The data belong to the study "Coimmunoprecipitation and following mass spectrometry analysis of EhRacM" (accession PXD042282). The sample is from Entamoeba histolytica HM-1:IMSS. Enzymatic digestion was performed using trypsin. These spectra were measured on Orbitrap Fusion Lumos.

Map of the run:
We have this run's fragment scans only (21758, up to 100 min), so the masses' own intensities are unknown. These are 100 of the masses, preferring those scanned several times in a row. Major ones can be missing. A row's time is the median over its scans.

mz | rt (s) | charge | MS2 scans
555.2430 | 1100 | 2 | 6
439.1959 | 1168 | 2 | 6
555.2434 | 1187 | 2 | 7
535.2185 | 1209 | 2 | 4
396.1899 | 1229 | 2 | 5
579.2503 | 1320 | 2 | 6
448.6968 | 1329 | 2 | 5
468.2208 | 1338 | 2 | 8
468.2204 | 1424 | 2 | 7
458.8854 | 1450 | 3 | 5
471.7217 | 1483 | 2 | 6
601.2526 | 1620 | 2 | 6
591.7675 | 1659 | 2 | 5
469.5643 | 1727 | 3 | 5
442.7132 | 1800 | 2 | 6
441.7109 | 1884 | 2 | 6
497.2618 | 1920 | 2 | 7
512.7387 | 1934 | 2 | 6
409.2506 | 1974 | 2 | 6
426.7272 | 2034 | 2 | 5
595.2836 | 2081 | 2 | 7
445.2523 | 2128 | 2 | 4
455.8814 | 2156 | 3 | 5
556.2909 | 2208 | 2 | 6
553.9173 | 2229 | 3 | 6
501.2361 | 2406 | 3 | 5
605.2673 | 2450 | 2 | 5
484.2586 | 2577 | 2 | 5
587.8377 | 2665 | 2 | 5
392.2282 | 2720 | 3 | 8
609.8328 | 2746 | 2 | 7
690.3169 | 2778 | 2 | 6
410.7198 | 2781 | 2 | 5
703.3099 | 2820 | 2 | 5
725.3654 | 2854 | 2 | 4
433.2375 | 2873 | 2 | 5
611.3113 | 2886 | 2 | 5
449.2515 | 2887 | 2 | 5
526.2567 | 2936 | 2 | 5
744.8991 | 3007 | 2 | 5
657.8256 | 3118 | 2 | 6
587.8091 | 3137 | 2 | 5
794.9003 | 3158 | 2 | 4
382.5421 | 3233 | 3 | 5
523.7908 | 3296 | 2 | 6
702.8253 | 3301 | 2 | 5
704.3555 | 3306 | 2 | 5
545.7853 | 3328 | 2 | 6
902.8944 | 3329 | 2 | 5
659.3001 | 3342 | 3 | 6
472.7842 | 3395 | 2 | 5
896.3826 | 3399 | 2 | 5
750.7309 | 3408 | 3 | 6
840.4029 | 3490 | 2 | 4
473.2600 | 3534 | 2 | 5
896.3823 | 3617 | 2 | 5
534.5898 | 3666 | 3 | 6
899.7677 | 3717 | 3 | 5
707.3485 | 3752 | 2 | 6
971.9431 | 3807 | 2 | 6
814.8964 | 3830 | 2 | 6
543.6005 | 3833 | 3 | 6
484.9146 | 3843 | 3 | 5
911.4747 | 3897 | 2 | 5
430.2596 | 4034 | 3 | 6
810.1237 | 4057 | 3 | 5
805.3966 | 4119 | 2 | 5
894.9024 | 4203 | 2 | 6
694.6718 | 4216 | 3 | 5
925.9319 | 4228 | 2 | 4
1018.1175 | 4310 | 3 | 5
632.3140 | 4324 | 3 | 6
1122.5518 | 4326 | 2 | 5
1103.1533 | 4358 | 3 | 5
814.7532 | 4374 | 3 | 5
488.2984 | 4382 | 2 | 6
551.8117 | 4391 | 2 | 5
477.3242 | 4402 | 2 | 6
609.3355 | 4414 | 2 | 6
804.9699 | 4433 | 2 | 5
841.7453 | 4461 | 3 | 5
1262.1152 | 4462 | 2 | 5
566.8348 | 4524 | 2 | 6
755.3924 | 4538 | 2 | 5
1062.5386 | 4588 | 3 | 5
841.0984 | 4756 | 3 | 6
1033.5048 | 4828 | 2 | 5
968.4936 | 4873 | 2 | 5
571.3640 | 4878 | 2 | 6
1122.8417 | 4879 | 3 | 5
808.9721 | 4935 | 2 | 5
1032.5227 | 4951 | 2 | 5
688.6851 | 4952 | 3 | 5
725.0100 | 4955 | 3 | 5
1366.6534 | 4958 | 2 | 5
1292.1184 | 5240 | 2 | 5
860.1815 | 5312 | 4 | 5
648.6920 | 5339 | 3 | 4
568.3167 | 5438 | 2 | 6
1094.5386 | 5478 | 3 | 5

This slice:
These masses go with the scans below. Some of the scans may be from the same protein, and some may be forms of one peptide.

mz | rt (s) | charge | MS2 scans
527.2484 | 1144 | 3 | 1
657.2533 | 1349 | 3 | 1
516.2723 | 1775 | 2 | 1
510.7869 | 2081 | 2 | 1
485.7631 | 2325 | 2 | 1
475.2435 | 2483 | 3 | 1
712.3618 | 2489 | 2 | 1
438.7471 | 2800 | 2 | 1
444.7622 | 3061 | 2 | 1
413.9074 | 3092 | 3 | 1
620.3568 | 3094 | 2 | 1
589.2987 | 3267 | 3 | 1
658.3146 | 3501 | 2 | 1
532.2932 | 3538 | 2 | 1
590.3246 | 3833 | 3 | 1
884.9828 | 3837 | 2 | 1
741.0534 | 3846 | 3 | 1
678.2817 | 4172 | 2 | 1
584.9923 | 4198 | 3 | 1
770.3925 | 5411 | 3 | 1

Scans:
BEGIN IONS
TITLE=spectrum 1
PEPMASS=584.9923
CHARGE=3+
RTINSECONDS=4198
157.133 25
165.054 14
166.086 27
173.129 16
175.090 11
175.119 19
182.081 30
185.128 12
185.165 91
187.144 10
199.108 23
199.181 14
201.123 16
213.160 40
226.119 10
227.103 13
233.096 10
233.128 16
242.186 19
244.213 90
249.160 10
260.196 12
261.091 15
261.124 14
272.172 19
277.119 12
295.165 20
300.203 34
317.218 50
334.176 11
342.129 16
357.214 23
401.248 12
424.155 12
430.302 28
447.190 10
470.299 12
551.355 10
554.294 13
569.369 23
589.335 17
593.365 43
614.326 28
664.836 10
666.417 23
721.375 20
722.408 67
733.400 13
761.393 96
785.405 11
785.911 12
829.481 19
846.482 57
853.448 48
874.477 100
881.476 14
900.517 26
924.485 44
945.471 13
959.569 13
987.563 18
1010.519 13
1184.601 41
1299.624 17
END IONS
Marked peaks:
  185.165 a2
  213.160 b2
  242.186 y2-H2O
  260.196 y2
  317.218 y3
  334.176 internal-YIG
  357.214 internal-LKD
  424.155 internal-MEY
  430.302 y4
  447.190 internal-DPYA
  470.299 internal-LLKD
  551.355 b5-H2O
  569.369 b5
  593.365 y5
  666.417 b6
  722.408 y6
  829.481 b7
  853.448 y7
  900.517 b8
  924.485 y8
  1184.601 y10
  1299.624 y11
Suggested sequence: VLLKDPYAMEYIGLK
Probability correct: 99%

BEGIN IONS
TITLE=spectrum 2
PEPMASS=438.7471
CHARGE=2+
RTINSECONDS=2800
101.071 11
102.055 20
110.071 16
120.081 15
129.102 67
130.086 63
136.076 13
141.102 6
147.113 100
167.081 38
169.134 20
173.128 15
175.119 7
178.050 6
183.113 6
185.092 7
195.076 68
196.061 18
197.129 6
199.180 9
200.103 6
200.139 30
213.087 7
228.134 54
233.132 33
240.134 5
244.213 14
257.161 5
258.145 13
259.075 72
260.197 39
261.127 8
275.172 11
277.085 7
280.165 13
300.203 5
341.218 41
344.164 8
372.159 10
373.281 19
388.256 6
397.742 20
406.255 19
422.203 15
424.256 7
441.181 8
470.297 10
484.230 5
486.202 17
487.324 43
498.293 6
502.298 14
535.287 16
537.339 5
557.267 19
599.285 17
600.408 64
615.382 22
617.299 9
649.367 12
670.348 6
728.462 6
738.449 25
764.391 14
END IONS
Marked peaks:
  102.055 a1
  129.102 y1-H2O
  130.086 y1-NH3
  147.113 y1
  213.087 b2-CH4SO
  259.075 b2-H2O
  260.197 y2
  277.085 b2
  341.218 internal-INL
  372.159 b3-H2O
  373.281 y3
  470.297 y4-NH3
  486.202 b4-H2O
  487.324 y4
  599.285 b5-H2O
  600.408 y5
  617.299 b5
Suggested sequence: EM(+15.99)INLIK
Probability correct: 98%
Probable second peptide in the scan: M(+15.99)LLNLQK (2+), giving b2 261.127, y2 275.172, y3 388.256, y4 502.298, y5 615.382, y6 728.462

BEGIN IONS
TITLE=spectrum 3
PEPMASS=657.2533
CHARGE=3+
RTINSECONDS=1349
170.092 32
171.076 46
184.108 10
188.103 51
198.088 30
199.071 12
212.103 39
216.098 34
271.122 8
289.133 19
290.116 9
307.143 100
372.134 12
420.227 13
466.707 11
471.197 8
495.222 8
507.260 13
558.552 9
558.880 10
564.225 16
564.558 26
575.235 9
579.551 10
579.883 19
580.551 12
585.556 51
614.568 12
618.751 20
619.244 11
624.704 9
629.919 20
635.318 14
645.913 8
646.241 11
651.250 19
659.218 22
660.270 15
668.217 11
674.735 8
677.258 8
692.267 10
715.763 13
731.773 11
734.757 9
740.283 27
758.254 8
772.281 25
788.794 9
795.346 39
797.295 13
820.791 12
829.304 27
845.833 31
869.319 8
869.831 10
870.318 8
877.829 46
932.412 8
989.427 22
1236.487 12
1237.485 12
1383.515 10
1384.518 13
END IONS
Marked peaks:
  184.108 internal-PN-CO
  188.103 a2
  198.088 b2-H2O
  199.071 b2-NH3
  212.103 internal-PN
  216.098 b2
  289.133 y2-H2O
  290.116 y2-NH3
  307.143 y2
  372.134 internal-PNC(+57.02)
  420.227 y3
  466.707 y7(2+)
  495.222 y8(2+)
  507.260 y4
  575.235 y9(2+)
  585.556 y14(3+)
  614.568 y15(3+)
  618.751 y10(2+)
  635.318 y5
  651.250 precursor-H2O(3+)
  659.218 b11-H2O(2+)
  660.270 y11-CH4SO(2+)
  668.217 b11(2+)
  692.267 y11(2+)
  740.283 y12-CH4SO(2+)
  772.281 y12(2+)
  795.346 y6
  820.791 y13-NH3(2+)
  829.304 y13(2+)
  845.833 y14-CH4SO(2+)
  869.319 y14-NH3(2+)
  877.829 y14(2+)
  932.412 y7
  989.427 y8
  1236.487 y10
  1237.485 y10 13C
  1383.515 y11
  1384.518 y11 13C
Suggested sequence: QSPNC(+57.02)M(+15.99)SC(+57.02)GHC(+57.02)QSIC(+57.02)K
Probability correct: 99%

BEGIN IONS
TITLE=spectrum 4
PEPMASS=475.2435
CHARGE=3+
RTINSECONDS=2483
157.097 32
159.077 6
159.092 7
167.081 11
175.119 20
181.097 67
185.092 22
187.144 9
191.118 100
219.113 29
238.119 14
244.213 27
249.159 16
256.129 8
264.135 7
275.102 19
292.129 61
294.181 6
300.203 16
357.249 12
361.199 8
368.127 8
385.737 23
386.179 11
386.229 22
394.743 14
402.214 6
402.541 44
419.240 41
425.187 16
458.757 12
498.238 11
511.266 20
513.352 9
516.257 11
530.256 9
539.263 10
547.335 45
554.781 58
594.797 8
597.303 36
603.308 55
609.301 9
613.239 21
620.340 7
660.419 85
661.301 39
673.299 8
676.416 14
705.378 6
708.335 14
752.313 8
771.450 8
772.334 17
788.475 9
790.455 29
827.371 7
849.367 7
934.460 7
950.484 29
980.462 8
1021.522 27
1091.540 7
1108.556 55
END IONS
Marked peaks:
  191.118 a2
  219.113 b2
  238.119 internal-APS-H2O
  256.129 internal-APS
  357.249 y3
  402.541 y10(3+)
  511.266 y8(2+)
  513.352 y4
  554.781 y9(2+)
  594.797 y10-NH3(2+)
  603.308 y10(2+)
  676.416 y5
  790.455 y6
  950.484 y7
  1021.522 y8
  1091.540 y9-NH3
  1108.556 y9
Suggested sequence: FAPSAC(+57.02)NYRPIK
Probability correct: 99%

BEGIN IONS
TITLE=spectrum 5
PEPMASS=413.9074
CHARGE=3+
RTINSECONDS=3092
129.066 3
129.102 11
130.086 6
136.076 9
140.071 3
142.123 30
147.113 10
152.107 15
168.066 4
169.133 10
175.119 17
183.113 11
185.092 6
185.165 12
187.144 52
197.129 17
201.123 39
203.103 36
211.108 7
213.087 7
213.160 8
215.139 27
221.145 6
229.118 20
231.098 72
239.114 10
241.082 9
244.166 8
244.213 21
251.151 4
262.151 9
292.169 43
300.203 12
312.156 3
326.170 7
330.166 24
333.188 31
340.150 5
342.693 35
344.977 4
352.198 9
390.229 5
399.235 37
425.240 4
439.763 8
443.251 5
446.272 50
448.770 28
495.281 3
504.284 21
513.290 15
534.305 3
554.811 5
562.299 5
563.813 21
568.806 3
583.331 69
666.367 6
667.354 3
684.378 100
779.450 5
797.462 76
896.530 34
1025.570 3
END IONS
Marked peaks:
  175.119 y1
  185.165 internal-VL-CO
  187.144 a2
  197.129 b2-H2O
  201.123 internal-EV-CO
  203.103 internal-TE-CO
  211.108 internal-EV-H2O
  213.087 internal-TE-H2O
  213.160 internal-VL
  215.139 b2
  229.118 internal-EV
  231.098 internal-TE
  239.114 internal-TH
  251.151 internal-HL
  262.151 y2
  292.169 y5(2+)
  312.156 internal-TEV-H2O
  326.170 b3-H2O
  330.166 internal-TEV
  333.188 y3
  342.693 y6(2+)
  352.198 internal-LTH
  390.229 y7-H2O(2+)
  399.235 y7(2+)
  425.240 b4-H2O
  439.763 y8-H2O(2+)
  443.251 b4
  446.272 y4
  448.770 y8(2+)
  504.284 y9-H2O(2+)
  513.290 y9(2+)
  554.811 y10-H2O(2+)
  563.813 y10(2+)
  583.331 y5
  666.367 y6-H2O
  667.354 y6-NH3
  684.378 y6
  779.450 y7-H2O
  797.462 y7
  896.530 y8
  1025.570 y9
Suggested sequence: LTEVLTHLASR
Probability correct: 99%

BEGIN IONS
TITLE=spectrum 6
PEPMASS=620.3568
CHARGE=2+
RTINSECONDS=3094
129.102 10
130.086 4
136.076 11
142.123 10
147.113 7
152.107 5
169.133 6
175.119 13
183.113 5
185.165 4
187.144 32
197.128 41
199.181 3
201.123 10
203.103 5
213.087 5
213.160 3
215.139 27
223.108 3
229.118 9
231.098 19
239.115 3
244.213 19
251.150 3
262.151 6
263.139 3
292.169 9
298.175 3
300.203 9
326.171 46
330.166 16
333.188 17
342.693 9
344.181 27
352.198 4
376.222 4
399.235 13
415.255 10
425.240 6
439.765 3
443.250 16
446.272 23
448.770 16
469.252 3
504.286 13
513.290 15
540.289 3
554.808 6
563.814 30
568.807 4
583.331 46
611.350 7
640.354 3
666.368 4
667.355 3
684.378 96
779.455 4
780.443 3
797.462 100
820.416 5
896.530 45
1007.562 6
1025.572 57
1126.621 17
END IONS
Same neutral mass as scan 5, at another charge and at about the same time. Recurring here: that scan's y6(2+), y7, y7(2+), y8, y8(2+), y9, y9(2+) and y10(2+).
Marked peaks:
  175.119 y1
  185.165 internal-VL-CO
  187.144 a2
  197.128 b2-H2O
  201.123 internal-EV-CO
  203.103 internal-TE-CO
  213.087 internal-TE-H2O
  213.160 internal-VL
  215.139 b2
  229.118 internal-EV
  231.098 internal-TE
  239.115 internal-TH
  251.150 internal-HL
  262.151 y2
  292.169 y5(2+)
  326.171 b3-H2O
  330.166 internal-TEV
  333.188 y3
  342.693 y6(2+)
  344.181 b3
  352.198 internal-LTH
  399.235 y7(2+)
  415.255 a4
  425.240 b4-H2O
  439.765 y8-H2O(2+)
  443.250 b4
  446.272 y4
  448.770 y8(2+)
  504.286 y9-H2O(2+)
  513.290 y9(2+)
  554.808 y10-H2O(2+)
  563.814 y10(2+)
  583.331 y5
  611.350 precursor-H2O(2+)
  666.368 y6-H2O
  667.355 y6-NH3
  684.378 y6
  779.455 y7-H2O
  780.443 y7-NH3
  797.462 y7
  896.530 y8
  1007.562 y9-H2O
  1025.572 y9
  1126.621 y10
Suggested sequence: LTEVLTHLASR
Probability correct: 99%

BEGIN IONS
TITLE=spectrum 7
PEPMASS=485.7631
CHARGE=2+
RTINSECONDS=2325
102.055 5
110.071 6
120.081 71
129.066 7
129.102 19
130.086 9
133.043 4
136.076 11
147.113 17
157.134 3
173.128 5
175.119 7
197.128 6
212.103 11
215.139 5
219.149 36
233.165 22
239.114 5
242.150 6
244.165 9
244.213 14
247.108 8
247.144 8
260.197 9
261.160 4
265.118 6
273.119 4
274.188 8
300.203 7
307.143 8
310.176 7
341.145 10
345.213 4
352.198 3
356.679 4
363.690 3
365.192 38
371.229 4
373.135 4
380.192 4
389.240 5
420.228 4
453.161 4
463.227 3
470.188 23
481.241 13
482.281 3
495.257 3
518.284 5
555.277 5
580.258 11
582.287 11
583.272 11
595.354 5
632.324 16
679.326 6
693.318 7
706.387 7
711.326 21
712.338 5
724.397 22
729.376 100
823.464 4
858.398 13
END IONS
Marked peaks:
  102.055 immonium E
  129.066 b2
  129.102 y1-H2O
  130.086 y1-NH3
  147.113 y1
  242.150 b3
  260.197 y2
  341.145 internal-PNE
  356.679 y6-NH3(2+)
  365.192 y6(2+)
  371.229 y3-H2O
  373.135 internal-NEE
  389.240 y3
  470.188 internal-PNEE
  518.284 y4
  582.287 b6
  583.272 internal-PNEEL
  632.324 y5
  693.318 b7-H2O
  711.326 b7
  729.376 y6
Suggested sequence: GAIPNEELK
Probability correct: 99%

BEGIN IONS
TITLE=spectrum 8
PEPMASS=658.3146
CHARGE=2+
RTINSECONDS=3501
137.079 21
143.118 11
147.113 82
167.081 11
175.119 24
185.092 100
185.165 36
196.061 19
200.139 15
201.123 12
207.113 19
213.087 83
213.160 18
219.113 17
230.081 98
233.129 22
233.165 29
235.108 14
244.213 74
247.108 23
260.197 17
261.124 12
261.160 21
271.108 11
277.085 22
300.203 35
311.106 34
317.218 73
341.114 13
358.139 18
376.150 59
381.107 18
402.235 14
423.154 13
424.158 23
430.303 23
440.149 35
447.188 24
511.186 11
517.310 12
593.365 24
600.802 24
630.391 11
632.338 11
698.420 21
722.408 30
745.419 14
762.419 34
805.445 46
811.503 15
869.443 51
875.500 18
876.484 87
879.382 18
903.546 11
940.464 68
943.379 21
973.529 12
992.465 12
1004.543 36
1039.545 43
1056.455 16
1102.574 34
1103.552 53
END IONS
Against scan 1, this peptide measures about 437.34 Da lighter. The peaks in common include scan 1's y2, y3, y4, y5 and y6.
Marked peaks:
  147.113 y1
  185.092 a2
  213.087 b2
  260.197 y2
  317.218 y3
  358.139 b3-H2O
  376.150 b3
  430.303 y4
  440.149 internal-M(+15.99)EY
  447.188 b4
  511.186 internal-YAM(+15.99)E
  593.365 y5
  600.802 y10(2+)
  722.408 y6
  805.445 y7-CH4SO
  869.443 y7
  876.484 y8-CH4SO
  1039.545 y9-CH4SO
  1103.552 y9
Suggested sequence: DPYAM(+15.99)EYIGLK
Probability correct: 99%

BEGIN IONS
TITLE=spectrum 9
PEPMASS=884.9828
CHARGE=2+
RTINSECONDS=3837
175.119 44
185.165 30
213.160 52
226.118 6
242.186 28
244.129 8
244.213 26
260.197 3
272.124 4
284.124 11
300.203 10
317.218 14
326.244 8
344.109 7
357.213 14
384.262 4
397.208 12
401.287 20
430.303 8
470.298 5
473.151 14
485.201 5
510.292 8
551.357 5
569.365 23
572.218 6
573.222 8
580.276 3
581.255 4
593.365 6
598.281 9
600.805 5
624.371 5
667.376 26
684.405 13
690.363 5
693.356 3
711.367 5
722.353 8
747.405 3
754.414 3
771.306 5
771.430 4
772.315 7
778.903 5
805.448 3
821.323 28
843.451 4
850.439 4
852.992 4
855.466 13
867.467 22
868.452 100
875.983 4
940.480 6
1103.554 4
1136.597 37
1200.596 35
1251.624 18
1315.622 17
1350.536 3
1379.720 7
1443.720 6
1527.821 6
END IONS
Relative to scan 1, this peptide measures about 16.00 Da heavier. Shared peaks include that scan's b2, b5, y2, y3, y4 and y5. Moved by the same mass: that scan's y8 to 940.480, y10 to 1200.596, y11 to 1315.622.
Marked peaks:
  185.165 a2
  213.160 b2
  242.186 y2-H2O
  260.197 y2
  317.218 y3
  326.244 b3
  357.213 internal-LKD
  430.303 y4
  470.298 internal-LLKD
  551.357 b5-H2O
  569.365 b5
  593.365 y5
  600.805 y10(2+)
  771.306 internal-PYAM(+15.99)EY
  778.903 y13(2+)
  805.448 y7-CH4SO
  875.983 precursor-H2O(2+)
  940.480 y8
  1136.597 y10-CH4SO
  1200.596 y10
  1251.624 y11-CH4SO
  1315.622 y11
  1379.720 y12-CH4SO
  1443.720 y12
Suggested sequence: VLLKDPYAM(+15.99)EYIGLK
Probability correct: 99%

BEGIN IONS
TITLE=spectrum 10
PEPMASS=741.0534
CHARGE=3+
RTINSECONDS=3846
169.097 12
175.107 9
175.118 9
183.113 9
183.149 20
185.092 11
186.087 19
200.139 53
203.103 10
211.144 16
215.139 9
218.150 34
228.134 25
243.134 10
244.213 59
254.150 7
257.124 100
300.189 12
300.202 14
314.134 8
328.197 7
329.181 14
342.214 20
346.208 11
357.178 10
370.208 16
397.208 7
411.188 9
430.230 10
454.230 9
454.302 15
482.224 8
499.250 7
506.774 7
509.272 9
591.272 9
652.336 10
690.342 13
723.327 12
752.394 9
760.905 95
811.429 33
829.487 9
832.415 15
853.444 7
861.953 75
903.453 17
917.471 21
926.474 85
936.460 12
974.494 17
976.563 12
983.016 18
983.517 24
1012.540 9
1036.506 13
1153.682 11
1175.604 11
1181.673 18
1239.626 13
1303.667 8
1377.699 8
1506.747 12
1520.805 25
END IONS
Marked peaks:
  169.097 internal-PA
  175.107 internal-TT-CO
  185.092 internal-TT-H2O
  186.087 internal-AN
  200.139 y2-H2O
  203.103 internal-TT
  215.139 internal-LE-CO
  218.150 y2
  228.134 internal-NL
  243.134 internal-LE
  257.124 b3
  328.197 y3-H2O
  329.181 y3-NH3
  342.214 a4
  346.208 y3
  357.178 internal-NLE
  370.208 b4
  482.224 b5-NH3
  499.250 b5
  509.272 y4
  752.394 y13-NH3(2+)
  760.905 y13(2+)
  811.429 y14(2+)
  853.444 y15-NH3(2+)
  861.953 y15(2+)
  917.471 y16-H2O(2+)
  926.474 y16(2+)
  936.460 y8
  983.016 y17(2+)
  983.517 y17(2+) 13C
  1239.626 y10
  1520.805 y13
Suggested sequence: AANLETTPAIFRPVC(+57.02)AYQAK
Probability correct: 99%

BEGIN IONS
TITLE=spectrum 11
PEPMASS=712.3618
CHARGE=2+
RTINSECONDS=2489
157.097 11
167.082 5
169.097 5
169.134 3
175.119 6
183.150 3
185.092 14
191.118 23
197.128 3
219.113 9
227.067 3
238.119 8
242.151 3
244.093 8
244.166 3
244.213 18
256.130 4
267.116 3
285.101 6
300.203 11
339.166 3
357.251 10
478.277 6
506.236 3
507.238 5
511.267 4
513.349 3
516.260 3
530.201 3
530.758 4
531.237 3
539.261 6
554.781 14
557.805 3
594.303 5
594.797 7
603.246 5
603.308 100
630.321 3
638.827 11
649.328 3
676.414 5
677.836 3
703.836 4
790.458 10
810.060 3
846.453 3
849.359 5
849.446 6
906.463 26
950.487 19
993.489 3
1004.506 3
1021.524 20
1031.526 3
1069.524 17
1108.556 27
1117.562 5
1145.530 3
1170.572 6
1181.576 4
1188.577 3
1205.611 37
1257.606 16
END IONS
The same neutral mass as scan 4, at another charge and at about the same time. Shared peaks include scan 4's y5, y6, y7, y8, y8(2+), y9, y9(2+) and y10(2+).
Marked peaks:
  157.097 internal-PS-CO
  167.082 internal-PS-H2O
  169.097 internal-AP
  185.092 internal-PS
  191.118 a2
  219.113 b2
  238.119 internal-APS-H2O
  256.130 internal-APS
  357.251 y3
  511.267 y8(2+)
  513.349 y4
  530.201 internal-PSAC(+57.02)N
  554.781 y9(2+)
  594.303 y10-H2O(2+)
  594.797 y10-NH3(2+)
  603.308 y10(2+)
  638.827 y11(2+)
  676.414 y5
  790.458 y6
  950.487 y7
  1004.506 y8-NH3
  1021.524 y8
  1108.556 y9
  1188.577 y10-NH3
  1205.611 y10
Suggested sequence: FAPSAC(+57.02)NYRPIK
Probability correct: 99%

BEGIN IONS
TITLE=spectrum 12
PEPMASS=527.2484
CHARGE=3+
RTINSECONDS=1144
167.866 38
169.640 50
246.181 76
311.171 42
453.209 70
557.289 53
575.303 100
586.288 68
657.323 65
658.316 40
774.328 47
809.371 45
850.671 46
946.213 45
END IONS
Marked peaks:
  246.181 y2
  311.171 b3-H2O
  453.209 y8-H2O(2+)
  557.289 y5-H2O
  575.303 y5
  586.288 b5
  657.323 b6
  809.371 y7
Suggested sequence: KAEQEANSM(+15.99)EAEVK
Probability correct: 90%

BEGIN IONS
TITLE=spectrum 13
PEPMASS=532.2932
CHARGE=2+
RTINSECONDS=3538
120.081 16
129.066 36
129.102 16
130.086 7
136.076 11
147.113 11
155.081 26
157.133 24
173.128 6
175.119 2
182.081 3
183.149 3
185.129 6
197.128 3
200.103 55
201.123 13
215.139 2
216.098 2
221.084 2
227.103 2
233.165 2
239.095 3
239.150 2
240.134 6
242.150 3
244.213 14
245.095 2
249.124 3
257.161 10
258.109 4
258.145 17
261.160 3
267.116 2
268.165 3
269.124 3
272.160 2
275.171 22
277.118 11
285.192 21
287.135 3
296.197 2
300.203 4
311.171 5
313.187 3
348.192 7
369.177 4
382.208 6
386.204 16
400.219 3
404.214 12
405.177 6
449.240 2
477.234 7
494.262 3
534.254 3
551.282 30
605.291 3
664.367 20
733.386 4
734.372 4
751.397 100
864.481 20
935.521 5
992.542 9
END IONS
Marked peaks:
  120.081 immonium F
  129.066 b2
  129.102 y1-H2O
  130.086 y1-NH3
  147.113 y1
  157.133 internal-AI-CO
  173.128 internal-IS-CO
  185.129 internal-AI
  200.103 b3
  201.123 internal-IS
  233.165 internal-LF-CO
  242.150 internal-GAI
  249.124 internal-FE-CO
  257.161 y2-H2O
  258.109 internal-EQ
  258.145 y2-NH3
  261.160 internal-LF
  272.160 internal-AIS
  275.171 y2
  277.118 internal-FE
  285.192 a4
  313.187 b4
  348.192 internal-SLF
  382.208 b5-H2O
  386.204 y3-H2O
  400.219 b5
  404.214 y3
  405.177 internal-FEQ
  477.234 internal-SLFE
  534.254 y4-NH3
  551.282 y4
  664.367 y5
  733.386 y6-H2O
  734.372 y6-NH3
  751.397 y6
  864.481 y7
  935.521 y8
  992.542 y9
Suggested sequence: AGAISLFEQK
Probability correct: 99%

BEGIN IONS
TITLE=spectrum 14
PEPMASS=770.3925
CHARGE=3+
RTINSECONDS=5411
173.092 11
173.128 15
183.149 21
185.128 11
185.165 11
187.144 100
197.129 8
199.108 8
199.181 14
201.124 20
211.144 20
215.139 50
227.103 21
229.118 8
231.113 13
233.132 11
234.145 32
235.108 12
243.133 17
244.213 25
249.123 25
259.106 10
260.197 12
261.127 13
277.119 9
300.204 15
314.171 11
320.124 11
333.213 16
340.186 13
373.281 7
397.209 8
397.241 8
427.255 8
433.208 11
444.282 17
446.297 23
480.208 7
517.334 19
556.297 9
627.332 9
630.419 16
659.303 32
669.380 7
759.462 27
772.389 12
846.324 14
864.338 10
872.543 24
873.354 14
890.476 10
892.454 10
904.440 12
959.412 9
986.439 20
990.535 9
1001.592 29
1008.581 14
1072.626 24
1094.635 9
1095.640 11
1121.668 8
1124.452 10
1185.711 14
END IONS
Marked peaks:
  215.139 y4-NH3(2+)
  234.145 y2
  249.123 a2
  259.106 b2-H2O
  277.119 b2
  314.171 internal-LAE
  333.213 y3
  427.255 internal-LAEL
  446.297 y4
  517.334 y5
  630.419 y6
  759.462 y7
  846.324 b8-H2O
  864.338 b8
  872.543 y8
  959.412 b9-H2O
  1001.592 y9
  1072.626 y10
  1124.452 b10
  1185.711 y11
Suggested sequence: EFANDDATIM(+15.99)LAELELALVSK
Probability correct: 99%

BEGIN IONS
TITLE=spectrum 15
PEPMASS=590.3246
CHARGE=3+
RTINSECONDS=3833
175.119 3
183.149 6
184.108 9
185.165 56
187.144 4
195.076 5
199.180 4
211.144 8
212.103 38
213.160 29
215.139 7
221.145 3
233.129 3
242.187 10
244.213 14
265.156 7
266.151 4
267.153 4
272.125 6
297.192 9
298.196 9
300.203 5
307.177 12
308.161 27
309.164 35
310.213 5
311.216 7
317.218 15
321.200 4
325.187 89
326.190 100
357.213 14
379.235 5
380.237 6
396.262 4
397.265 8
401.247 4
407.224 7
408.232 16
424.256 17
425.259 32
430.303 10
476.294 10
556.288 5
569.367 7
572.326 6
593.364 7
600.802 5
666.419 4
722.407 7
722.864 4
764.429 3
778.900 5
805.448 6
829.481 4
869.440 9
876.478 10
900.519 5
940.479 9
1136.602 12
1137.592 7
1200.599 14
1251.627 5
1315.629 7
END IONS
Same neutral mass as scan 9, at another charge and at about the same time. Recurring here: that scan's y3, y4, y5, y8, y10, y10(2+), y11 and y13(2+).
Marked peaks:
  185.165 a2
  213.160 b2
  242.187 y2-H2O
  317.218 y3
  357.213 internal-LKD
  430.303 y4
  569.367 b5
  593.364 y5
  600.802 y10(2+)
  666.419 b6
  722.407 y6
  778.900 y13(2+)
  805.448 y7-CH4SO
  829.481 b7
  869.440 y7
  876.478 y8-CH4SO
  900.519 b8
  940.479 y8
  1136.602 y10-CH4SO
  1200.599 y10
  1251.627 y11-CH4SO
  1315.629 y11
Suggested sequence: VLLKDPYAM(+15.99)EYIGLK
Probability correct: 99%

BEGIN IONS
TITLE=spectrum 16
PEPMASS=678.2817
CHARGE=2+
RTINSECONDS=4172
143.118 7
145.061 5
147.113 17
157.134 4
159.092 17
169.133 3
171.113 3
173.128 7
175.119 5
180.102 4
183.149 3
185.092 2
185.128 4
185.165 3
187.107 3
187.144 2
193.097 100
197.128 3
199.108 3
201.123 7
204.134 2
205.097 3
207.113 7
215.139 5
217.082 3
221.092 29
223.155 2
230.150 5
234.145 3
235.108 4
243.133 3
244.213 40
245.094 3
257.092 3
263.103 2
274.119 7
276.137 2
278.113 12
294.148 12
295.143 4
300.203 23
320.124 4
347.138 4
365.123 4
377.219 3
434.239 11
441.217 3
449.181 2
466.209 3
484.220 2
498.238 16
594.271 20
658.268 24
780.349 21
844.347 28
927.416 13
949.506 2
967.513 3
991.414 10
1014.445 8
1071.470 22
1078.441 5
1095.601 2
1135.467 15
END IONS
Marked peaks:
  145.061 internal-GS
  147.113 y1
  159.092 immonium W
  193.097 a2
  205.097 internal-GF
  207.113 internal-SF-CO
  221.092 b2
  230.150 y2-CH4SO
  235.108 internal-SF
  276.137 y2-H2O
  278.113 b3
  294.148 y2
  347.138 b4-H2O
  377.219 y3-CH4SO
  434.239 y4-CH4SO
  441.217 y3
  498.238 y4
  594.271 y5-CH4SO
  658.268 y5
  780.349 y6-CH4SO
  844.347 y6
  927.416 y7-CH4SO
  991.414 y7
  1014.445 y8-CH4SO
  1071.470 y9-CH4SO
  1078.441 y8
  1135.467 y9
Suggested sequence: GYGSFWC(+57.02)GFM(+15.99)K
Probability correct: 99%

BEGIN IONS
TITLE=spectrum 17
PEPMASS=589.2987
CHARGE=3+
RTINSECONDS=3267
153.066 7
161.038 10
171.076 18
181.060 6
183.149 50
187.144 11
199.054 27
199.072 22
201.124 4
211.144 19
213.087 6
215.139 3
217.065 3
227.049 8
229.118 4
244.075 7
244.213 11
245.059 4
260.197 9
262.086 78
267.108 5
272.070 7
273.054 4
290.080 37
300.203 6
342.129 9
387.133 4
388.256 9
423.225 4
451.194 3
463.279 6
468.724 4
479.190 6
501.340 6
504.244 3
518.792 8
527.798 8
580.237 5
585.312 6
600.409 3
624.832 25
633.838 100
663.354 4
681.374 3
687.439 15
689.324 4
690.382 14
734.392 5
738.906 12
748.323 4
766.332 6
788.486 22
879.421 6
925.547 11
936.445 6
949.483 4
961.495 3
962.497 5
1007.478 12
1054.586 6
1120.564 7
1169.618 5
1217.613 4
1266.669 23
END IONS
Marked peaks:
  183.149 internal-PL-CO
  211.144 internal-PL
  213.087 internal-PD
  260.197 y2
  262.086 a2
  267.108 internal-EH
  272.070 b2-H2O
  290.080 b2
  342.129 internal-PDE
  387.133 b3
  388.256 y4
  423.225 internal-PLPD
  463.279 y9(2+)
  479.190 internal-PDEH
  501.340 y5
  518.792 y10-H2O(2+)
  527.798 y10(2+)
  580.237 internal-PDEHT
  585.312 y11(2+)
  600.409 y6
  624.832 y12-H2O(2+)
  633.838 y12(2+)
  681.374 y13-H2O(2+)
  687.439 y7
  689.324 internal-PLPDEH
  690.382 y13(2+)
  738.906 y14(2+)
  788.486 y8
  925.547 y9
  1054.586 y10
  1169.618 y11
  1266.669 y12
Suggested sequence: C(+57.02)EPLPDEHTSVIGAIK
Probability correct: 99%

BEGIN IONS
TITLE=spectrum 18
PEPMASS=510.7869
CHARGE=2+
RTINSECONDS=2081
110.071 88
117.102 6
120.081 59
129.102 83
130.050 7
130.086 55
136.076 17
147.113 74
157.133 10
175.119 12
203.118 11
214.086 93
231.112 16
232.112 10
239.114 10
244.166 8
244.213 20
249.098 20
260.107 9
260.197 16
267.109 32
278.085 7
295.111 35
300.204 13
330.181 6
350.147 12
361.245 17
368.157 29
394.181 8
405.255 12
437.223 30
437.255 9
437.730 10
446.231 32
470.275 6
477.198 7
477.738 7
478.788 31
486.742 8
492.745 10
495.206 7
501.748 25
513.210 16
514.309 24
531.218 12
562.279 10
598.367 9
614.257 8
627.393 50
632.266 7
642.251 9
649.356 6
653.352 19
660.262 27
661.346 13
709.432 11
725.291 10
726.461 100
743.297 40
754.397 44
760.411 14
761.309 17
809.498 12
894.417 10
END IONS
Marked peaks:
  120.081 immonium F
  129.102 y1-H2O
  130.086 y1-NH3
  147.113 y1
  231.112 b2-CH4SO
  244.166 y2
  295.111 b2
  330.181 b3-CH4SO
  394.181 b3
  405.255 y7-CH4SO(2+)
  437.255 y7(2+)
  437.730 b7(2+)
  478.788 precursor-CH4SO(2+)
  514.309 y4
  627.393 y5
  709.432 y6-NH3
  726.461 y6
  809.498 y7-CH4SO
Suggested sequence: FM(+15.99)VINRPK
Probability correct: 99%

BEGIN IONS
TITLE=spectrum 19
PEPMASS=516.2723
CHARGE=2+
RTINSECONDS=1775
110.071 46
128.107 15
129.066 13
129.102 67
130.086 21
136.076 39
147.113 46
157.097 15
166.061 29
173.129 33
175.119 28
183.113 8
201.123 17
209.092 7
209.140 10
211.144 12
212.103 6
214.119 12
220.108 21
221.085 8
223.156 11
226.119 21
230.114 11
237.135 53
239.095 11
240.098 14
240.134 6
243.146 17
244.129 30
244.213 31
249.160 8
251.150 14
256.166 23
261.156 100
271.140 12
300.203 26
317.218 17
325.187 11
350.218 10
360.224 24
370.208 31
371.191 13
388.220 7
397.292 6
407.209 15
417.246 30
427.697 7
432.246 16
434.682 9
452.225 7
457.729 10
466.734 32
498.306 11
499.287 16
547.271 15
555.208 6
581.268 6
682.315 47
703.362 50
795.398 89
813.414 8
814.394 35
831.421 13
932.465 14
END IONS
Marked peaks:
  129.102 y1-H2O
  130.086 y1-NH3
  147.113 y1
  173.129 a2
  183.113 b2-H2O
  201.123 b2
  317.218 y3
  407.209 y8-H2O(2+)
  432.246 y4
  457.729 y9-H2O(2+)
  466.734 y9(2+)
  547.271 y5
  703.362 y7
  813.414 y8-H2O
  814.394 y8-NH3
  831.421 y8
  932.465 y9
Suggested sequence: VTQGVDDGIK
Probability correct: 99%

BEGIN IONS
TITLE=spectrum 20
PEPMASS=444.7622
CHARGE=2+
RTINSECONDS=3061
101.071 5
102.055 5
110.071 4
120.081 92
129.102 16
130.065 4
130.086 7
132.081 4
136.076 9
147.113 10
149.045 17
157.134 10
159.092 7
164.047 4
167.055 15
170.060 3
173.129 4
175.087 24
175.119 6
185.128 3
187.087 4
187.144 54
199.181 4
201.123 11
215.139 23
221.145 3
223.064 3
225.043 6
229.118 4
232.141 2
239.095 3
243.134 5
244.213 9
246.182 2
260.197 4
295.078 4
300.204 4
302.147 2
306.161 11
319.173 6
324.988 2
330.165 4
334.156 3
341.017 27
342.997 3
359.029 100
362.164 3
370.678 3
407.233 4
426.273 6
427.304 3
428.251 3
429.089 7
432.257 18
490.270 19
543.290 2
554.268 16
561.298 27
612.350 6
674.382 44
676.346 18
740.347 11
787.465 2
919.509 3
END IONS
Marked peaks:
  102.055 immonium E
  175.119 y1
  187.144 a2
  215.139 b2
  302.147 y3-NH3
  319.173 y3
  432.257 y4
  543.290 y5-H2O
  561.298 y5
  674.382 y6
  787.465 y7
Suggested sequence: TLIELGSR
Probability correct: 99%

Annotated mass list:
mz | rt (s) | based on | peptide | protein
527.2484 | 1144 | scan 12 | KAEQEANSM(+15.99)EAEVK | Saposin B-type domain-containing protein (C4LVP7)
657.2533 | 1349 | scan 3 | QSPNC(+57.02)M(+15.99)SC(+57.02)GHC(+57.02)QSIC(+57.02)K | 4Fe-4S ferredoxin-type domain-containing protein (B1N5A6)
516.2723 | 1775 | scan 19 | VTQGVDDGIK | Saposin B-type domain-containing protein (C4LVP7)
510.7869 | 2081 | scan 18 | FM(+15.99)VINRPK | 4Fe-4S ferredoxin-type domain-containing protein (B1N5A6)
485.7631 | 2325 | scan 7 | GAIPNEELK | 4Fe-4S ferredoxin-type domain-containing protein (B1N5A6)
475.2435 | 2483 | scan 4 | FAPSAC(+57.02)NYRPIK | 4Fe-4S ferredoxin-type domain-containing protein (B1N5A6)
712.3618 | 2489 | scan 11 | FAPSAC(+57.02)NYRPIK | 4Fe-4S ferredoxin-type domain-containing protein (B1N5A6)
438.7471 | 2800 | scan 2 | EM(+15.99)INLIK | 4Fe-4S ferredoxin-type domain-containing protein (B1N5A6)
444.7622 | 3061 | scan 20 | TLIELGSR | Saposin B-type domain-containing protein (C4LVP7)
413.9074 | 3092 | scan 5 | LTEVLTHLASR | 4Fe-4S ferredoxin-type domain-containing protein (B1N5A6)
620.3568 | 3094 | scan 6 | LTEVLTHLASR | 4Fe-4S ferredoxin-type domain-containing protein (B1N5A6)
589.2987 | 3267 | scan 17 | C(+57.02)EPLPDEHTSVIGAIK | 4Fe-4S ferredoxin-type domain-containing protein (B1N5A6)
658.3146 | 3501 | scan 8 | DPYAM(+15.99)EYIGLK | 4Fe-4S ferredoxin-type domain-containing protein (B1N5A6)
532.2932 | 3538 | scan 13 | AGAISLFEQK | 4Fe-4S ferredoxin-type domain-containing protein (B1N5A6)
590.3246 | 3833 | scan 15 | VLLKDPYAM(+15.99)EYIGLK | 4Fe-4S ferredoxin-type domain-containing protein (B1N5A6)
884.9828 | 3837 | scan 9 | VLLKDPYAM(+15.99)EYIGLK | 4Fe-4S ferredoxin-type domain-containing protein (B1N5A6)
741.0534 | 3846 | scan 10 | AANLETTPAIFRPVC(+57.02)AYQAK | 4Fe-4S ferredoxin-type domain-containing protein (B1N5A6)
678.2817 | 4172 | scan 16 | GYGSFWC(+57.02)GFM(+15.99)K | 4Fe-4S ferredoxin-type domain-containing protein (B1N5A6)
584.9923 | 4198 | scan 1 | VLLKDPYAMEYIGLK | 4Fe-4S ferredoxin-type domain-containing protein (B1N5A6)
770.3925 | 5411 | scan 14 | EFANDDATIM(+15.99)LAELELALVSK | 4Fe-4S ferredoxin-type domain-containing protein (B1N5A6)

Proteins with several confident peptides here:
- Scans 1, 2, 3, 4, 5, 6, 7, 8, 9, 10, 11, 13, 14, 15, 16, 17 and 18: 13 peptides of 4Fe-4S ferredoxin-type domain-containing protein (EHI_154450, B1N5A6). These scans cover residues 39-80, 90-156 and 178-224 of its 245 residues.
- Scans 12, 19 and 20: 3 peptides of Saposin B-type domain-containing protein (EHI_186800, C4LVP7). These scans cover residues 587-600, 843-852 and 901-908 of its 926 residues.